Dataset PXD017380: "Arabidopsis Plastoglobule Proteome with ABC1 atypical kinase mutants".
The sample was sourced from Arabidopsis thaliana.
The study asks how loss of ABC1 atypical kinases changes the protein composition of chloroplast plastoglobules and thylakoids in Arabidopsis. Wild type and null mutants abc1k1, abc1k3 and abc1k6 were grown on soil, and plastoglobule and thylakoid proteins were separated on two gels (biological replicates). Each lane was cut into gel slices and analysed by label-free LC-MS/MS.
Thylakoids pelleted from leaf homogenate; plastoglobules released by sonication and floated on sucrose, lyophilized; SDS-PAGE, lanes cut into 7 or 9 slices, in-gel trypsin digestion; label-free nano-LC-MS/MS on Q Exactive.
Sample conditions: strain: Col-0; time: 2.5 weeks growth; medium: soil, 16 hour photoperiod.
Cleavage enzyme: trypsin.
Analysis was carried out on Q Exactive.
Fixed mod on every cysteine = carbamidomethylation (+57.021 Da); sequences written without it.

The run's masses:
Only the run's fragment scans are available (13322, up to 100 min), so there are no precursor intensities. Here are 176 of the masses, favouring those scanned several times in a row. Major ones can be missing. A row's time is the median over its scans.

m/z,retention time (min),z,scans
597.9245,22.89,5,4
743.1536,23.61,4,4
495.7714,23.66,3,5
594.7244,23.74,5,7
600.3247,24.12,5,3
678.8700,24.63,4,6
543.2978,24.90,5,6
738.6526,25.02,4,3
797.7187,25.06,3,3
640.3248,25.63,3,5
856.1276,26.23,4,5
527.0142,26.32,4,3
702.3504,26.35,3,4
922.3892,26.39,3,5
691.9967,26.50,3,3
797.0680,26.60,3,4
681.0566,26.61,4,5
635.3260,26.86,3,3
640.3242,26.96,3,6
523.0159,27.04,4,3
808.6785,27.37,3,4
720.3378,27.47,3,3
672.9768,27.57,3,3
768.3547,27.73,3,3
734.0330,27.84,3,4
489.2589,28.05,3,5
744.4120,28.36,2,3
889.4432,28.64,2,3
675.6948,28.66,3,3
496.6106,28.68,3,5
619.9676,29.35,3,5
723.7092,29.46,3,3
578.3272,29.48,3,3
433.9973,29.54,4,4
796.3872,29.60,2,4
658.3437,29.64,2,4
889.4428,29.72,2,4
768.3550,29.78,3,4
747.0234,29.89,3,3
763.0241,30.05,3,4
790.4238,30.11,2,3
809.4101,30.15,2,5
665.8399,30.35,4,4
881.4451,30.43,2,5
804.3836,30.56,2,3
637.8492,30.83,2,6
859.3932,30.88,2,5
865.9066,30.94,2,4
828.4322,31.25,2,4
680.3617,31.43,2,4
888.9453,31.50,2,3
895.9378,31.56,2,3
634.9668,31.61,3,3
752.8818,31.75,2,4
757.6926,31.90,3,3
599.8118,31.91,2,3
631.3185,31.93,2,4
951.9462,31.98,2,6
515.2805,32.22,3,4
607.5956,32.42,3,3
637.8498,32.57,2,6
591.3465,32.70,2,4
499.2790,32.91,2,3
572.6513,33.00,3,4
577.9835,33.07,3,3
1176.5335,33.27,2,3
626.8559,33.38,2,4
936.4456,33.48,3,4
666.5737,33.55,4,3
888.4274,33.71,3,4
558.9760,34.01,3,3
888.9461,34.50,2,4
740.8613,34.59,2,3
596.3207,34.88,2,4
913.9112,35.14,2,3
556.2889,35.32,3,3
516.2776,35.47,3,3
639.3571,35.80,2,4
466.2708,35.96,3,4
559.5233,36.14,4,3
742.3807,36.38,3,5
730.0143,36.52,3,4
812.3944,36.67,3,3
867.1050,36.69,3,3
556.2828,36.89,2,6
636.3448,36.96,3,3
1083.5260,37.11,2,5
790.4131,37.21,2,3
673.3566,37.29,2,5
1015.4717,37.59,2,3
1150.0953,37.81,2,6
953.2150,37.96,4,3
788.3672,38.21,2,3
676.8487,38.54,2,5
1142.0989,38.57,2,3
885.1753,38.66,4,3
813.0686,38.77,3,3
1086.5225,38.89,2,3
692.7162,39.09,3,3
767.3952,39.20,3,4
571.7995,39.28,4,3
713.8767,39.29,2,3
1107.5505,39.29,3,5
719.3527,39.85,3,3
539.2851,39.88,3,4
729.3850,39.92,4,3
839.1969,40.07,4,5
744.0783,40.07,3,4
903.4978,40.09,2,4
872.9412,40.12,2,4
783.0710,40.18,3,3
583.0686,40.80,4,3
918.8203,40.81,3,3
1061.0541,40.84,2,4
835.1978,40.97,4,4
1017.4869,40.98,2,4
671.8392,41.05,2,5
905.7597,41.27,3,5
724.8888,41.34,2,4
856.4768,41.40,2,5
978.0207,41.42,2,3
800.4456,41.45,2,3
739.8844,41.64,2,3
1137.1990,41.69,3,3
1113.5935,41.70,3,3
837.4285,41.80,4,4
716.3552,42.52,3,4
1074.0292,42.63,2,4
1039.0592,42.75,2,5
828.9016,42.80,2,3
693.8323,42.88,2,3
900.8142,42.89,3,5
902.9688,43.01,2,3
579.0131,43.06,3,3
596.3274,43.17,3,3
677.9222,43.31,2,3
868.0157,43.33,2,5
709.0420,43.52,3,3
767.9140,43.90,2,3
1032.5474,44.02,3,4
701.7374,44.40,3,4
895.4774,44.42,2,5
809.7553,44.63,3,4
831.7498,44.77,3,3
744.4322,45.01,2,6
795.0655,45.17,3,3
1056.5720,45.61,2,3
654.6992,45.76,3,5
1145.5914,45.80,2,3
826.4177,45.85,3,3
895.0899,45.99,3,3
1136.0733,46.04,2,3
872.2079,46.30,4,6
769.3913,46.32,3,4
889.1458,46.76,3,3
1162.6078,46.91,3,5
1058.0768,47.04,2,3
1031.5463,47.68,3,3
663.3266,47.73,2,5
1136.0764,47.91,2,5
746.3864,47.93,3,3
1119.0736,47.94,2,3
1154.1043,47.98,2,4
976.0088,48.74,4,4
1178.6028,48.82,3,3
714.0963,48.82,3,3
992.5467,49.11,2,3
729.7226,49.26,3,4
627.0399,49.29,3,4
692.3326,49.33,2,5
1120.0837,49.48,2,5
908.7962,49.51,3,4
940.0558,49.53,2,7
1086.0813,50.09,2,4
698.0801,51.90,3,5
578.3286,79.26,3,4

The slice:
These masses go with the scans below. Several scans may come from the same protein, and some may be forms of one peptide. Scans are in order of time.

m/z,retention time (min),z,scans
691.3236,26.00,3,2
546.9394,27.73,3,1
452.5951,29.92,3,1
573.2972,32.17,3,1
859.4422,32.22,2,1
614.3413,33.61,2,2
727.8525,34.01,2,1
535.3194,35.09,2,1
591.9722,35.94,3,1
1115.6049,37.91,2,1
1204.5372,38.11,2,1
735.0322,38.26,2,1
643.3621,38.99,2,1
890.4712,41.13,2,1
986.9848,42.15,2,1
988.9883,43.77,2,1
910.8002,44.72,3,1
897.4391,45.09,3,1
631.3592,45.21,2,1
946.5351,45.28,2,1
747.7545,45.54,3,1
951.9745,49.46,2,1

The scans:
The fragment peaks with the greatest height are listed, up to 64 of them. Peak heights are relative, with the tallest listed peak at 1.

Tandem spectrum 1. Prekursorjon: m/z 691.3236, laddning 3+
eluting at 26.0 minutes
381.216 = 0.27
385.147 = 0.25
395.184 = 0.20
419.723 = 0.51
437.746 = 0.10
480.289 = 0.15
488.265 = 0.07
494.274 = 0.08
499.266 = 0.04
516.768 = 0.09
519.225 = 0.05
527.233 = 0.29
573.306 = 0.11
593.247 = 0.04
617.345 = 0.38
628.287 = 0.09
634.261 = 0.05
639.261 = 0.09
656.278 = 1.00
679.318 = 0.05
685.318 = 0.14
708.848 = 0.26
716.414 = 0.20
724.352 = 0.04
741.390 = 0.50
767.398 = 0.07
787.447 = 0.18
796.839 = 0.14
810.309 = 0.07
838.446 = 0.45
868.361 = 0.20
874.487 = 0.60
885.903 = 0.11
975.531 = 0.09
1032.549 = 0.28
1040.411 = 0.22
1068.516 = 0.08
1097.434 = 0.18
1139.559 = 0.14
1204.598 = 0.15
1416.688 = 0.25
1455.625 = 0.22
Top hit: HFQNEPDGDGTSAVHVYAK 99%
From: RAN GTPase-activating protein 1 (RANGAP1, Q9LE82)
Identified fragments: 656.278 is b5 | 874.487 is y8 | 617.345 is y5 | 527.233 is b4 | 1032.549 is y10 | 381.216 is y3 | 708.848 is y14++ | 1416.688 is y14 | 1455.625 is b14 | 1040.411 is b9 | 395.184 is b3-H2O | 868.361 is b7 | 716.414 is y6 | 787.447 is y7 | 1097.434 is b10 | 480.289 is y4 | 1204.598 is y12 | 796.839 is b15++ | 685.318 is prec-H2O+++ | 885.903 is y17-NH3++ | 437.746 is y8++ | 628.287 is a5 | 975.531 is y9 | 639.261 is b5-NH3 | 488.265 is y9++ | 519.225 is int(FQNE) | 634.261 is b12-H2O++ | 499.266 is int(VHVY)

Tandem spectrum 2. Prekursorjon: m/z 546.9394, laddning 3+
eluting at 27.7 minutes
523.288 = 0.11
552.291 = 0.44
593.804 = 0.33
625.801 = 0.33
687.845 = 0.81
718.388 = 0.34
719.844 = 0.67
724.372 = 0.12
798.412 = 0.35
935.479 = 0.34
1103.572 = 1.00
Top hit: TVSTM(+15.99)PAHFQVNYK 90%
From: Probable glycosyltransferase STELLO1 (STL1, O22943)
Identified fragments: 1103.572 is y9 | 687.845 is y12-CH4SO++ | 719.844 is y12++ | 552.291 is y9++ | 798.412 is y6 | 935.479 is y7 | 625.801 is y10++ | 593.804 is y10-CH4SO++ | 523.288 is y4

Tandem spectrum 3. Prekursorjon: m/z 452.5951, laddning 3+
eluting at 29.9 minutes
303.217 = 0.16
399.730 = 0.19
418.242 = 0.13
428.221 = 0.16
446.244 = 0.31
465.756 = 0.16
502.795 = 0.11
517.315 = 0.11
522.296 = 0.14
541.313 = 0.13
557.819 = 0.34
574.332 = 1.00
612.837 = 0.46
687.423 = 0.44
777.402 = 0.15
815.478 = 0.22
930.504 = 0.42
Top hit: IQALDQLGVDRK 99%
From: Protein ACTIVITY OF BC1 COMPLEX KINASE 8, chloroplastic (ABC1K8, Q93Y08)
Identified fragments: 574.332 is y5 | 612.837 is y11-H2O++ | 687.423 is y6 | 930.504 is y8 | 557.819 is y10++ | 815.478 is y7 | 399.730 is y7-NH3++ | 303.217 is y2 | 465.756 is y8++ | 522.296 is y9++ | 418.242 is y3 | 517.315 is y4

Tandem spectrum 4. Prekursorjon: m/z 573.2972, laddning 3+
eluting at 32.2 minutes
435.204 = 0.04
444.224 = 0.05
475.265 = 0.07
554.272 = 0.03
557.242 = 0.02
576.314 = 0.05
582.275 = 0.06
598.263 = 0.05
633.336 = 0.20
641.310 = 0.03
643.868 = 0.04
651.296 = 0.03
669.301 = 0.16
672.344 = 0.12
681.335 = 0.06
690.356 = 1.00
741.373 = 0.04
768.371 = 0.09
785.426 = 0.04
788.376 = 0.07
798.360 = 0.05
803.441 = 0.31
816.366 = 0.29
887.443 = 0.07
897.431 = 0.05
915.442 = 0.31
Top hit: FSPHEAFVIGGTNSVR 99%
From: Outer envelope protein 80, chloroplastic (OEP80, Q9C5J8)
Identified fragments: 690.356 is y7 | 803.441 is y8 | 915.442 is b8 | 816.366 is b7 | 633.336 is y6 | 669.301 is b6 | 672.344 is y7-H2O | 788.376 is a7 | 475.265 is y4 | 887.443 is a8 | 681.335 is int(PHEAFV) | 897.431 is b8-H2O | 798.360 is b7-H2O | 598.263 is b5 | 576.314 is y5 | 435.204 is int(PHEA) | 785.426 is y8-H2O | 641.310 is a6 | 651.296 is b6-H2O

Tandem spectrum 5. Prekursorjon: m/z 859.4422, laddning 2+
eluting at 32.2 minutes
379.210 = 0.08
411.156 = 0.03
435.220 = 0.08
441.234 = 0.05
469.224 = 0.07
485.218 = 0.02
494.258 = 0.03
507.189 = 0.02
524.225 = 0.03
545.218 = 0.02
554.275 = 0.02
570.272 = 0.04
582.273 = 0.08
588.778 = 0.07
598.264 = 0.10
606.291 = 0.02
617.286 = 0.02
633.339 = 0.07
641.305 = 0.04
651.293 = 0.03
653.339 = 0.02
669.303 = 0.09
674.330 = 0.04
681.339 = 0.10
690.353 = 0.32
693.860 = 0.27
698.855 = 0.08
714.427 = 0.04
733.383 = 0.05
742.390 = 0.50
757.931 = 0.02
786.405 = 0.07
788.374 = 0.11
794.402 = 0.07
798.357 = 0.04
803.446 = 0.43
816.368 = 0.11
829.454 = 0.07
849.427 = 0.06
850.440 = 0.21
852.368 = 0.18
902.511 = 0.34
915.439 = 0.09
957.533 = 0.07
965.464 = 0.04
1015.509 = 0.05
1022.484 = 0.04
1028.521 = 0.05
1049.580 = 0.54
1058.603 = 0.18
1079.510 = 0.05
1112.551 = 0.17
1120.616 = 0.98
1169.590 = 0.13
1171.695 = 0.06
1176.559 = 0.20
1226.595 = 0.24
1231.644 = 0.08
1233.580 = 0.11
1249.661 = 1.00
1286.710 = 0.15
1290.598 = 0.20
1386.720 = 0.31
Same neutral mass as scan 4, at another charge and at about the same time. Recurring here: scan 4's b5, b6, b7, b8, y6, y7 and y8.
Top hit: FSPHEAFVIGGTNSVR 99%
From: Outer envelope protein 80, chloroplastic (OEP80, Q9C5J8)
Identified fragments: 1249.661 is y12 | 1120.616 is y11 | 1049.580 is y10 | 742.390 is y14++ | 803.446 is y8 | 902.511 is y9 | 690.353 is y7 | 1386.720 is y13 | 693.860 is y13++ | 850.440 is prec-H2O++ | 788.374 is a7 | 816.368 is b7 | 681.339 is int(PHEAFV) | 598.264 is b5 | 915.439 is b8 | 669.303 is b6 | 582.273 is int(PHEAF) | 1231.644 is y12-H2O | 469.224 is b4 | 633.339 is y6 | 786.405 is y8-NH3 | 733.383 is y14-H2O++ | 1028.521 is b9 | 641.305 is a6 | 798.357 is b7-H2O | 570.272 is a5 | 651.293 is b6-H2O | 485.218 is int(HEAF)
Probable co-eluting peptide: GGQGGAGGPGGLGGPM(+15.99)DFGR [z=2] - 379.210 is y3 | 852.368 is y8 | 1022.484 is y10 | 1176.559 is y12 | 1233.580 is y13 | 1290.598 is y14

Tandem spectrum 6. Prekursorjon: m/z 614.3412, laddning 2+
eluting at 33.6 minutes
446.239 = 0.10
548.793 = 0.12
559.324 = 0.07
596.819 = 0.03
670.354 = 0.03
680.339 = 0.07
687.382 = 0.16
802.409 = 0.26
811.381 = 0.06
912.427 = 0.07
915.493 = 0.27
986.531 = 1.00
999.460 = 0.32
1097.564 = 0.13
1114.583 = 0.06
Against scan 3, this peptide measures about 128.10 Da lighter. Moved by the same mass: that scan's y5 to 446.239 (y4 here), y6 to 559.324 (y5 here), y7 to 687.382 (y6 here), y8 to 802.409 (y7 here).
Top hit: IQALDQLGVDR 99%
From: Protein ACTIVITY OF BC1 COMPLEX KINASE 8, chloroplastic (ABC1K8, Q93Y08)
Identified fragments: 986.531 is y9 | 915.493 is y8 | 802.409 is y7 | 687.382 is y6 | 1097.564 is y10-NH3 | 548.793 is y10-H2O++ | 446.239 is y4 | 559.324 is y5 | 1114.583 is y10 | 670.354 is y6-NH3

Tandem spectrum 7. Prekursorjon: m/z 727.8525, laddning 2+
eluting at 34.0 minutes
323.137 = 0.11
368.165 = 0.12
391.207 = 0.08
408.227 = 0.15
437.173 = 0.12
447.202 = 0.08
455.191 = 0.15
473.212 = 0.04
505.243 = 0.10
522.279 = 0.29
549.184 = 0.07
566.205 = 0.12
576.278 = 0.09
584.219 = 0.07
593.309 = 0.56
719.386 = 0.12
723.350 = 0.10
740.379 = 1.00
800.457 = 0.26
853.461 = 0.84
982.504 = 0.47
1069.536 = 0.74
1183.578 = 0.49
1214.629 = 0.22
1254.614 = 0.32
Top hit: EAANSELFANNFK 99%
From: Protein ACTIVITY OF BC1 COMPLEX KINASE 8, chloroplastic (ABC1K8, Q93Y08)
Identified fragments: 740.379 is y6 | 853.461 is y7 | 1069.536 is y9 | 593.309 is y5 | 1183.578 is y10 | 982.504 is y8 | 1254.614 is y11 | 455.191 is b5-H2O | 408.227 is y3 | 723.350 is y6-NH3 | 505.243 is y4-NH3 | 576.278 is y5-NH3 | 447.202 is int(FANN)

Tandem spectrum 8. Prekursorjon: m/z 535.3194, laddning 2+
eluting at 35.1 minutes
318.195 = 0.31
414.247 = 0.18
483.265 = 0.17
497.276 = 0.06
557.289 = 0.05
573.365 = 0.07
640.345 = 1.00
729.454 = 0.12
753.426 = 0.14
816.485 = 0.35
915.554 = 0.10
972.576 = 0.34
Top hit: PGVSGVIAELK 99%
From: Probable cadmium/zinc-transporting ATPase HMA1, chloroplastic (HMA1, Q9M3H5)
Identified fragments: 816.485 is y8 | 972.576 is y10 | 729.454 is y7 | 915.554 is y9 | 573.365 is y5 | 497.276 is b6

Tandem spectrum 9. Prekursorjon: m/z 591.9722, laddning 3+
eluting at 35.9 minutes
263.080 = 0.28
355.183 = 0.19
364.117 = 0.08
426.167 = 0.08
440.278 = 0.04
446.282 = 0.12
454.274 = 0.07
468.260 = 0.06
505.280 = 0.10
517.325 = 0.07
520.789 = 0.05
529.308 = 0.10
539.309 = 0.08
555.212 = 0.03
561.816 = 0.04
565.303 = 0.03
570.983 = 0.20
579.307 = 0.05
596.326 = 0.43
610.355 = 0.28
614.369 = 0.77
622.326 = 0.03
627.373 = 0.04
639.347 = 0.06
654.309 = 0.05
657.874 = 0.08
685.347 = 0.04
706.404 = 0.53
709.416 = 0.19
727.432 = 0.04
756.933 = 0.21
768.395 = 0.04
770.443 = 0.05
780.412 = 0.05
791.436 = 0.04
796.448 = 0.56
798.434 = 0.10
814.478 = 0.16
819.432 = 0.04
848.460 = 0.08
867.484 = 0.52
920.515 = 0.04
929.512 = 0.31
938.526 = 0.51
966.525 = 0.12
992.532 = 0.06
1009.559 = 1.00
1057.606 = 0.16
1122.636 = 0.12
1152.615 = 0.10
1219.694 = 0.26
Top hit: FDYEPIAAASLGQVHR 75% or FDYEPLAAASIGQVHR 20%
The I/L forms fit the peaks equally well.
From: Protein ACTIVITY OF BC1 COMPLEX KINASE 8, chloroplastic (ABC1K8, Q93Y08) (or a close relative)
Identified fragments (top candidate): 1009.559 is y10 | 796.448 is y7 | 867.484 is y8 | 938.526 is y9 | 596.326 is y5 | 610.355 is y12++ | 1219.694 is y12 | 709.416 is y6 | 1122.636 is y11 | 505.280 is y10++ | 426.167 is b3 | 539.309 is y4 | 992.532 is y10-NH3 | 579.307 is y5-NH3 | 920.515 is y9-H2O | 561.816 is y11++ | 555.212 is b4
Probable co-eluting peptide: M(+15.99)DTPSGIKDSIPAWIK [z=3] - 364.117 is b3 | 446.282 is y3 | 614.369 is y5 | 929.512 is y8 | 1057.606 is y9

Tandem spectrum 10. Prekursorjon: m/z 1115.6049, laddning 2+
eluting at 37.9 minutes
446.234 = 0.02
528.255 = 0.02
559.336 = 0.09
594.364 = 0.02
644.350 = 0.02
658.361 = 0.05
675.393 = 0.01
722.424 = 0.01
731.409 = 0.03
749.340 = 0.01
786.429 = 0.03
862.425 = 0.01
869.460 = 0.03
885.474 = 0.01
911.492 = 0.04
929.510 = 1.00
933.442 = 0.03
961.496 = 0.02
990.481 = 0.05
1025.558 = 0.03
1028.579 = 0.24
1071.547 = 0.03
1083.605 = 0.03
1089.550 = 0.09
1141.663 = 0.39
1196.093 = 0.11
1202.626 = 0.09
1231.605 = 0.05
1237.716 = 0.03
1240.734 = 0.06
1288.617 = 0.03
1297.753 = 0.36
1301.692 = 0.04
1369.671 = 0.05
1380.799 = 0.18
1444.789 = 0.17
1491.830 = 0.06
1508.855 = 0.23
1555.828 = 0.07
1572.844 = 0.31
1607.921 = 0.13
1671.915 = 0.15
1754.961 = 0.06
Top hit: VLQAM(+15.99)VQM(+15.99)GVLVPTGDLTAVR 90%
From: Protein ACTIVITY OF BC1 COMPLEX KINASE 8, chloroplastic (ABC1K8, Q93Y08)
Identified fragments: 929.510 is y9 | 1141.663 is y11 | 1297.753 is y13 | 1572.844 is y15 | 1028.579 is y10 | 1508.855 is y15-CH4SO | 1380.799 is y14-CH4SO | 1444.789 is y14 | 1671.915 is y16 | 1607.921 is y16-CH4SO | 1202.626 is b11 | 1089.550 is b10 | 1555.828 is y15-NH3 | 1240.734 is y12 | 1754.961 is y17-CH4SO | 990.481 is b9 | 658.361 is b6 | 911.492 is y9-H2O | 1301.692 is b12 | 731.409 is y7 | 1083.605 is prec-CH4SO++ | 1071.547 is b10-H2O | 786.429 is b7 | 869.460 is b8-CH4SO | 594.364 is b6-CH4SO | 722.424 is b7-CH4SO

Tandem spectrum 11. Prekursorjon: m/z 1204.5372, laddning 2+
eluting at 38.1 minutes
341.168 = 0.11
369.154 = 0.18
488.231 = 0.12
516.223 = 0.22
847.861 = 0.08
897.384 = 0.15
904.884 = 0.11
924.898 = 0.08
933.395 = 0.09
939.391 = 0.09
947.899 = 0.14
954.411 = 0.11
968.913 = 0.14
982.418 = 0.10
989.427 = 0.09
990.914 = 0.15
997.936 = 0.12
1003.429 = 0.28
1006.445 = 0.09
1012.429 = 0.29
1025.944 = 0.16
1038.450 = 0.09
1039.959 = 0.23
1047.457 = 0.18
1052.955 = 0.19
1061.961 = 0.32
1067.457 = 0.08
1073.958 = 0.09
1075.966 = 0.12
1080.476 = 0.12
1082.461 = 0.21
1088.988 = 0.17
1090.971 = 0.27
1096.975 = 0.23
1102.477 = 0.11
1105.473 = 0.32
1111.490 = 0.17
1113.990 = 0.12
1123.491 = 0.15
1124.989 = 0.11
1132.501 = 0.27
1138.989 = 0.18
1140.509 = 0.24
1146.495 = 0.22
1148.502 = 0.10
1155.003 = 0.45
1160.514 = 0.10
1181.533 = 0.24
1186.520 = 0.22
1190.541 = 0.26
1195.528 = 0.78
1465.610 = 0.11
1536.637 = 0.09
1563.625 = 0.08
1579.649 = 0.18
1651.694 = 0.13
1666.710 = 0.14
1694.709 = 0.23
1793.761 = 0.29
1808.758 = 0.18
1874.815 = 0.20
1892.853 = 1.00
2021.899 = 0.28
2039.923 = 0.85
Top hit: no peptide assigned

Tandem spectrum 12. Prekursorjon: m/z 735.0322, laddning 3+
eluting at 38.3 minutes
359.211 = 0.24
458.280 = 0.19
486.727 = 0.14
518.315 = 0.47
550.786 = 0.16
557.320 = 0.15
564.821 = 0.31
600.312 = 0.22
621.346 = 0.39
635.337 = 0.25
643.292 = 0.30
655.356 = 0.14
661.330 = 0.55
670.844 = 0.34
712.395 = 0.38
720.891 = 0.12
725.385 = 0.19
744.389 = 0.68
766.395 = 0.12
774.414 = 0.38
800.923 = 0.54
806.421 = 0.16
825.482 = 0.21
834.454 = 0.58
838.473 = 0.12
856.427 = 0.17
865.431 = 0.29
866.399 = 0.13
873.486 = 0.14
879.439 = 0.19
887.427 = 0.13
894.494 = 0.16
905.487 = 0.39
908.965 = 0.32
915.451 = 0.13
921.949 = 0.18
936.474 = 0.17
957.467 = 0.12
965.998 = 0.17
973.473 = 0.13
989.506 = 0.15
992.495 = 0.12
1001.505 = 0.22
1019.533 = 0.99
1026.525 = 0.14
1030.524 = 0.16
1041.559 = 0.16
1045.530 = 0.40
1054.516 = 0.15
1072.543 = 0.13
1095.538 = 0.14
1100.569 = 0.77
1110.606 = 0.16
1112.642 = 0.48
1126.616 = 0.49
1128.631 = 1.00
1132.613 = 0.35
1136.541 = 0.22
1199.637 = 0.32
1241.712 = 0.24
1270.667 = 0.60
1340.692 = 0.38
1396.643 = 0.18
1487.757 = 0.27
Top hit: EAANSELFANNFKDLEYVK at M+1 99%
From: Protein ACTIVITY OF BC1 COMPLEX KINASE 8, chloroplastic (ABC1K8, Q93Y08)
Identified fragments: 744.389 is y12++ | 800.923 is y13++ | 1340.692 is y11 | 670.844 is y11++ | 908.965 is y15++ | 865.431 is y14++ | 1487.757 is y12 | 635.337 is y10++ | 1001.505 is y17++ | 856.427 is y14-H2O++ | 965.998 is y16++ | 894.494 is y7 | 1041.559 is y8 | 992.495 is y17-H2O++ | 766.395 is y6 | 957.467 is y16-NH3++

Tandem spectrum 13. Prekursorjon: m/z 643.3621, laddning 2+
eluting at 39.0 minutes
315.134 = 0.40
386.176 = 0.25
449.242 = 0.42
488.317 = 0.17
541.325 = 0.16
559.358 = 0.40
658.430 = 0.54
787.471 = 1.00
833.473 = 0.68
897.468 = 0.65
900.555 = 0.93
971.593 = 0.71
Top hit: ADQALEVASLLR 99%
From: hypothetical protein (AT9943_LOCUS22122, A0A7G2FMF4)
Identified fragments: 787.471 is y7 | 900.555 is y8 | 971.593 is y9 | 658.430 is y6 | 559.358 is y5 | 315.134 is b3 | 488.317 is y4 | 541.325 is y10-H2O++

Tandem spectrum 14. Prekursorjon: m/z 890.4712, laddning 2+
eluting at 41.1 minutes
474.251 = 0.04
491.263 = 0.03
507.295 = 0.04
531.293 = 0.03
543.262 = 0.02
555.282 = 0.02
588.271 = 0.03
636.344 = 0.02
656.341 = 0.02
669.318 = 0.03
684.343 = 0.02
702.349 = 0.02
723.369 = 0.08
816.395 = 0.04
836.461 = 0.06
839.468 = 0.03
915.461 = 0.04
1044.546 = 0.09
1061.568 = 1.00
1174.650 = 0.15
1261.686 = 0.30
Top hit: FNSGLSLPQLSENFVK 90%
From: Serine protease SPPA, chloroplastic (SPPA, Q9C9C0)
Identified fragments: 1061.568 is y9 | 1261.686 is y11 | 1174.650 is y10 | 1044.546 is y9-NH3 | 723.369 is y6 | 836.461 is y7 | 507.295 is y4 | 474.251 is y8-NH3++ | 588.271 is b6-H2O | 531.293 is y9++ | 555.282 is int(PQLSE) | 636.344 is y5 | 702.349 is b7-NH3

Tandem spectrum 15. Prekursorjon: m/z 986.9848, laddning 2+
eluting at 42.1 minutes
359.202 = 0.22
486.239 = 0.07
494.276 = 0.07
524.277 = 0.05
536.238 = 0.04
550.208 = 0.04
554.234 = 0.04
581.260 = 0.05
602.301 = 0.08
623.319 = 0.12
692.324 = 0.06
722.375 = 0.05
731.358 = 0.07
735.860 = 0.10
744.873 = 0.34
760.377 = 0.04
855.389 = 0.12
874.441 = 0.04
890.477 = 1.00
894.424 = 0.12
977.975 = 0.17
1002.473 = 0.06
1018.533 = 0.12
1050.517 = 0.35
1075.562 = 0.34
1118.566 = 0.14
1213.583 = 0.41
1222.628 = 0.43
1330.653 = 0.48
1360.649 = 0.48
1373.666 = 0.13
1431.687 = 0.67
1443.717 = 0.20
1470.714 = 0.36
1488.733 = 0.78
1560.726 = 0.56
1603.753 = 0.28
Top hit: EGLLEAFYGVYEKDPDK 90%
From: Protein ACTIVITY OF BC1 COMPLEX KINASE 8, chloroplastic (ABC1K8, Q93Y08)
Identified fragments: 1431.687 is y12 | 1560.726 is y13 | 1360.649 is y11 | 1213.583 is y10 | 1050.517 is y9 | 977.975 is prec-H2O++ | 894.424 is y7 | 731.358 is y6 | 524.277 is b5-H2O | 536.238 is int(YEKD)

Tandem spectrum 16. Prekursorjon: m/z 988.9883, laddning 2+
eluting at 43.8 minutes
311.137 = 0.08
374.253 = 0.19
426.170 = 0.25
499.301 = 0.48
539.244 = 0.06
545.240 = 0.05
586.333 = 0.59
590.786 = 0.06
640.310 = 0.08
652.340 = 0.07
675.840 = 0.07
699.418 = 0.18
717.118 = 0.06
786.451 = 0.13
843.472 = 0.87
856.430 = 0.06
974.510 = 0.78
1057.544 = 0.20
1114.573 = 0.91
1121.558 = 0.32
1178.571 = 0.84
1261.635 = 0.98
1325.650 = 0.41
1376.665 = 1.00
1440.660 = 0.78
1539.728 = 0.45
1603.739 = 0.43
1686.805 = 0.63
Top hit: LIFYDFGM(+15.99)MGSISPNIR 95%
From: Protein ACTIVITY OF BC1 COMPLEX KINASE 8, chloroplastic (ABC1K8, Q93Y08)
Identified fragments: 1376.665 is y13-CH4SO | 1261.635 is y12-CH4SO | 1114.573 is y11-CH4SO | 843.472 is y8 | 1178.571 is y11 | 1440.660 is y13 | 974.510 is y9 | 1686.805 is y15-CH4SO | 586.333 is y5 | 499.301 is y4 | 1539.728 is y14-CH4SO | 1603.739 is y14 | 1325.650 is y12 | 1121.558 is y10 | 426.170 is int(FYD) | 1057.544 is y10-CH4SO | 699.418 is y6 | 786.451 is y7 | 652.340 is b5 | 856.430 is b7

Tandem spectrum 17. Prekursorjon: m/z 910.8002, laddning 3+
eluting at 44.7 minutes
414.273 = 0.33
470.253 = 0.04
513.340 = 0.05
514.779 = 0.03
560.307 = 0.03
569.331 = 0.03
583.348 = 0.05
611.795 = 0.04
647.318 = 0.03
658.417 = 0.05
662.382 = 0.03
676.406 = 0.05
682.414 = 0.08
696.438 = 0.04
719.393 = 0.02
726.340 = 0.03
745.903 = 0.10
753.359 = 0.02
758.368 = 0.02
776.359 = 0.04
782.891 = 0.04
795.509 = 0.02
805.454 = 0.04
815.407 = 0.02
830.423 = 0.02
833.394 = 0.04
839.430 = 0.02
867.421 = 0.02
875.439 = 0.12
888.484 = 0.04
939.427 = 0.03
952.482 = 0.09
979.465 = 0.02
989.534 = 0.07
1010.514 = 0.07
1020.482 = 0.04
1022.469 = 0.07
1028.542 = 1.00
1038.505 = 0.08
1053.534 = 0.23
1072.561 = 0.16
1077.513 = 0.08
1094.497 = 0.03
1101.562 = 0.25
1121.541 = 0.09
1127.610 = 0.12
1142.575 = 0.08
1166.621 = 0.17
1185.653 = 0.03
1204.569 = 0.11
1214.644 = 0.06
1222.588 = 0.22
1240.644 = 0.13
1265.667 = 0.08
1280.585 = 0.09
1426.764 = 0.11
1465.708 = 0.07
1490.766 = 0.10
Top hit: VPSIYWEYTTPQVLTM(+15.99)EYVPGIK 99%
From: Protein ACTIVITY OF BC1 COMPLEX KINASE 8, chloroplastic (ABC1K8, Q93Y08)
Identified fragments: 414.273 is y4 | 1053.534 is y9 | 1222.588 is b10-H2O | 1166.621 is y10 | 875.439 is b7 | 745.903 is y13++ | 1121.541 is b9-H2O | 952.482 is y8 | 1038.505 is b8 | 1265.667 is y11 | 1077.513 is y18-NH3++ | 1465.708 is b12 | 989.534 is y9-CH4SO | 513.340 is y5 | 676.406 is y6 | 776.359 is int(PSIYWE) | 805.454 is y7 | 1020.482 is b8-H2O | 888.484 is y8-CH4SO | 560.307 is b5 | 647.318 is int(PSIYW)

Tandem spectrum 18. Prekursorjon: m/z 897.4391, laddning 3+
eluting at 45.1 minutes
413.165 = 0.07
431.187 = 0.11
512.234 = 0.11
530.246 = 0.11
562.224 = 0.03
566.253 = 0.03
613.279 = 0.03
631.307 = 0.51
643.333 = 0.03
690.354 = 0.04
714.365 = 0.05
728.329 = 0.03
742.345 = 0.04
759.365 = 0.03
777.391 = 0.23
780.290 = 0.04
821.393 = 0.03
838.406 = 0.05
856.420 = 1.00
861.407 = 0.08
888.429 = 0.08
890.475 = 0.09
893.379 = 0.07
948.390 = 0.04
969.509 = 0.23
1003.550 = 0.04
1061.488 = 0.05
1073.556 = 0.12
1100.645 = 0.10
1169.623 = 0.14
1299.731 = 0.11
Top hit: DVDTVLAM(+15.99)GIM(+15.99)EDVSIIPQPAGDSGK 90%
From: Outer envelope protein 80, chloroplastic (OEP80, Q9C5J8)
Identified fragments: 856.420 is y9 | 631.307 is y7 | 969.509 is y10 | 1169.623 is y12 | 530.246 is b5 | 512.234 is b5-H2O | 861.407 is b8 | 413.165 is b4-H2O | 838.406 is y9-H2O | 714.365 is b7 | 742.345 is y8-NH3 | 821.393 is y16-H2O++ | 643.333 is b6 | 759.365 is y8

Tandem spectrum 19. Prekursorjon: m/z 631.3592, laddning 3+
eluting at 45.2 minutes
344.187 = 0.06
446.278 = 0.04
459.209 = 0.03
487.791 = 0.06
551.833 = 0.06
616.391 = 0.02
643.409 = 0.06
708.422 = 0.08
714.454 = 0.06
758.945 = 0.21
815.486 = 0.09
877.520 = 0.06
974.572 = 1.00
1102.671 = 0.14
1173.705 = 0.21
Top hit: FDITEIAKPYALELLR 99%
From: Protein ACTIVITY OF BC1 COMPLEX KINASE 8, chloroplastic (ABC1K8, Q93Y08)
Identified fragments: 974.572 is y8 | 1173.705 is y10 | 758.945 is y13++ | 1102.671 is y9 | 815.486 is y14++ | 708.422 is y12++ | 714.454 is y6 | 487.791 is y8++ | 551.833 is y9++ | 877.520 is y7 | 459.209 is int(DITE)

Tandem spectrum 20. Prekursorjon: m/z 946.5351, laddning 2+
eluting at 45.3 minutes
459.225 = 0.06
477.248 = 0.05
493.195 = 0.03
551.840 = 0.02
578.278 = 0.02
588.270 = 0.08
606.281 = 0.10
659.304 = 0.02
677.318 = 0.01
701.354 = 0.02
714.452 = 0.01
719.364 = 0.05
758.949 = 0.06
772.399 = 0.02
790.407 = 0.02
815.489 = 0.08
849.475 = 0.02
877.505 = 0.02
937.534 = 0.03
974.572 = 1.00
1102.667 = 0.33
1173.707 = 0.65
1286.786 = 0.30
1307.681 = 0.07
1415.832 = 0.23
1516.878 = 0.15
Same neutral mass as scan 19, at another charge and at about the same time. Recurring here: that scan's y6, y7, y8, y9, y9++, y10, y13++ and y14++.
Top hit: FDITEIAKPYALELLR 99%
From: Protein ACTIVITY OF BC1 COMPLEX KINASE 8, chloroplastic (ABC1K8, Q93Y08)
Identified fragments: 974.572 is y8 | 1173.707 is y10 | 1102.667 is y9 | 1286.786 is y11 | 1415.832 is y12 | 1516.878 is y13 | 606.281 is b5 | 588.270 is b5-H2O | 815.489 is y14++ | 758.949 is y13++ | 459.225 is b4-H2O | 719.364 is b6 | 937.534 is prec-H2O++ | 877.505 is y7 | 551.840 is y9++ | 701.354 is b6-H2O | 790.407 is b7 | 772.399 is b7-H2O | 714.452 is y6

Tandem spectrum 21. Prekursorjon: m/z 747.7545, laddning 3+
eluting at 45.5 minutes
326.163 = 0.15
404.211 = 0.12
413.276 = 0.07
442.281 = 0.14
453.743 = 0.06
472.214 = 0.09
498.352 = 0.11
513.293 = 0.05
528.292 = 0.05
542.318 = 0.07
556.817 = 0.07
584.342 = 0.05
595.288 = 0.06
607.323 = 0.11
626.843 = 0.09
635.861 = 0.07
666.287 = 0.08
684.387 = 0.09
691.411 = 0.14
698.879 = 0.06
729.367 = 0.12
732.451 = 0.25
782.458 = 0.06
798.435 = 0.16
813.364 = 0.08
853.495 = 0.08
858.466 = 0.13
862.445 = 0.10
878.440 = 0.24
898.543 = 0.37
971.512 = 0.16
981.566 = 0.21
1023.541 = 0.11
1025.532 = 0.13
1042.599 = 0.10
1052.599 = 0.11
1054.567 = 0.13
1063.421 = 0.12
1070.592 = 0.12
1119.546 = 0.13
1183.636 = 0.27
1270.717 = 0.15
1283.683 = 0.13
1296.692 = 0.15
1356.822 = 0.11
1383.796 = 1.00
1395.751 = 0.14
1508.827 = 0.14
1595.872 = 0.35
Top hit: VTLVELSRPSTSLPDILSGIGS 90%
From: Serine protease SPPA, chloroplastic (SPPA, Q9C9C0)
Identified fragments: 1383.796 is b13 | 898.543 is b8 | 1595.872 is b15 | 798.435 is b15++ | 1270.717 is b12 | 858.466 is y9 | 626.843 is b12-H2O++ | 413.276 is b4 | 542.318 is b5 | 635.861 is b12++

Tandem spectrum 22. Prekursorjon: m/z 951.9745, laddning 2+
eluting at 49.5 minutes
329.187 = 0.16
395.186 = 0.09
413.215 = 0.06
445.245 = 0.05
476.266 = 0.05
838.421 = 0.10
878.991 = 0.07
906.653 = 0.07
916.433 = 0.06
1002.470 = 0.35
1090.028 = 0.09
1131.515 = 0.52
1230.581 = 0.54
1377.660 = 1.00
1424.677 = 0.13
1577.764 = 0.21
Top hit: DLPSIFVESFEYFPGR 90%
From: Probable cadmium/zinc-transporting ATPase HMA1, chloroplastic (HMA1, Q9M3H5)
Identified fragments: 1377.660 is y11 | 1230.581 is y10 | 1131.515 is y9 | 1002.470 is y8 | 1577.764 is y13 | 445.245 is int(PSIF) | 476.266 is y4

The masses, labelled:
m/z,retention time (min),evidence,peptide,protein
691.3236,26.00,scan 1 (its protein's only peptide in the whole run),HFQNEPDGDGTSAVHVYAK,RANGAP1 (rests on one peptide)
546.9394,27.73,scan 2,TVSTM(+15.99)PAHFQVNYK,STL1
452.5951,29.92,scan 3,IQALDQLGVDRK,ABC1K8
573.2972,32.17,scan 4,FSPHEAFVIGGTNSVR,OEP80
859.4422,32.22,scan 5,FSPHEAFVIGGTNSVR,OEP80
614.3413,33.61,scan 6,IQALDQLGVDR,ABC1K8
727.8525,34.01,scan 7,EAANSELFANNFK,ABC1K8
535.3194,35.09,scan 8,PGVSGVIAELK,HMA1
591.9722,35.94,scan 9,FDYEPIAAASLGQVHR (I or L uncertain),ABC1K8 (or a close relative)
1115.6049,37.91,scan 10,VLQAM(+15.99)VQM(+15.99)GVLVPTGDLTAVR,ABC1K8
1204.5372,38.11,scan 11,no label,-
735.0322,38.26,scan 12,EAANSELFANNFKDLEYVK at M+1,ABC1K8
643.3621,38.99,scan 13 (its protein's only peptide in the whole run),ADQALEVASLLR,hypothetical protein (A0A7G2FMF4) (rests on one peptide)
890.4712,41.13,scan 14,FNSGLSLPQLSENFVK,SPPA
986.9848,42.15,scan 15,EGLLEAFYGVYEKDPDK,ABC1K8
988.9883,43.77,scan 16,LIFYDFGM(+15.99)MGSISPNIR,ABC1K8
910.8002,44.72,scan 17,VPSIYWEYTTPQVLTM(+15.99)EYVPGIK,ABC1K8
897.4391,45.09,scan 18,DVDTVLAM(+15.99)GIM(+15.99)EDVSIIPQPAGDSGK,OEP80
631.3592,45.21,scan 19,FDITEIAKPYALELLR,ABC1K8
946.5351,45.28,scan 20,FDITEIAKPYALELLR,ABC1K8
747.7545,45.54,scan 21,VTLVELSRPSTSLPDILSGIGS,SPPA
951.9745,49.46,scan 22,DLPSIFVESFEYFPGR,HMA1

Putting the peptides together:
- Scans 3, 6, 7, 9, 10, 12, 15, 16, 17, 19 and 20: 10 peptides of Protein ACTIVITY OF BC1 COMPLEX KINASE 8, chloroplastic (ABC1K8, Q93Y08). These scans cover residues 289-304, 373-414, 418-429, 468-522 and 614-629 of its 761 residues. 1 of the peptides could also come from a close relative.
- Scans 4, 5 and 18: 2 peptides of Outer envelope protein 80, chloroplastic (OEP80, Q9C5J8). These scans cover residues 361-386 and 619-634 of its 732 residues.
- Scans 8 and 22: 2 peptides of Probable cadmium/zinc-transporting ATPase HMA1, chloroplastic (HMA1, Q9M3H5). These scans cover residues 521-536 and 613-623 of its 819 residues.
- Scans 14 and 21: 2 peptides of Serine protease SPPA, chloroplastic (SPPA, Q9C9C0). These scans cover residues 144-159 and 601-622 of its 677 residues.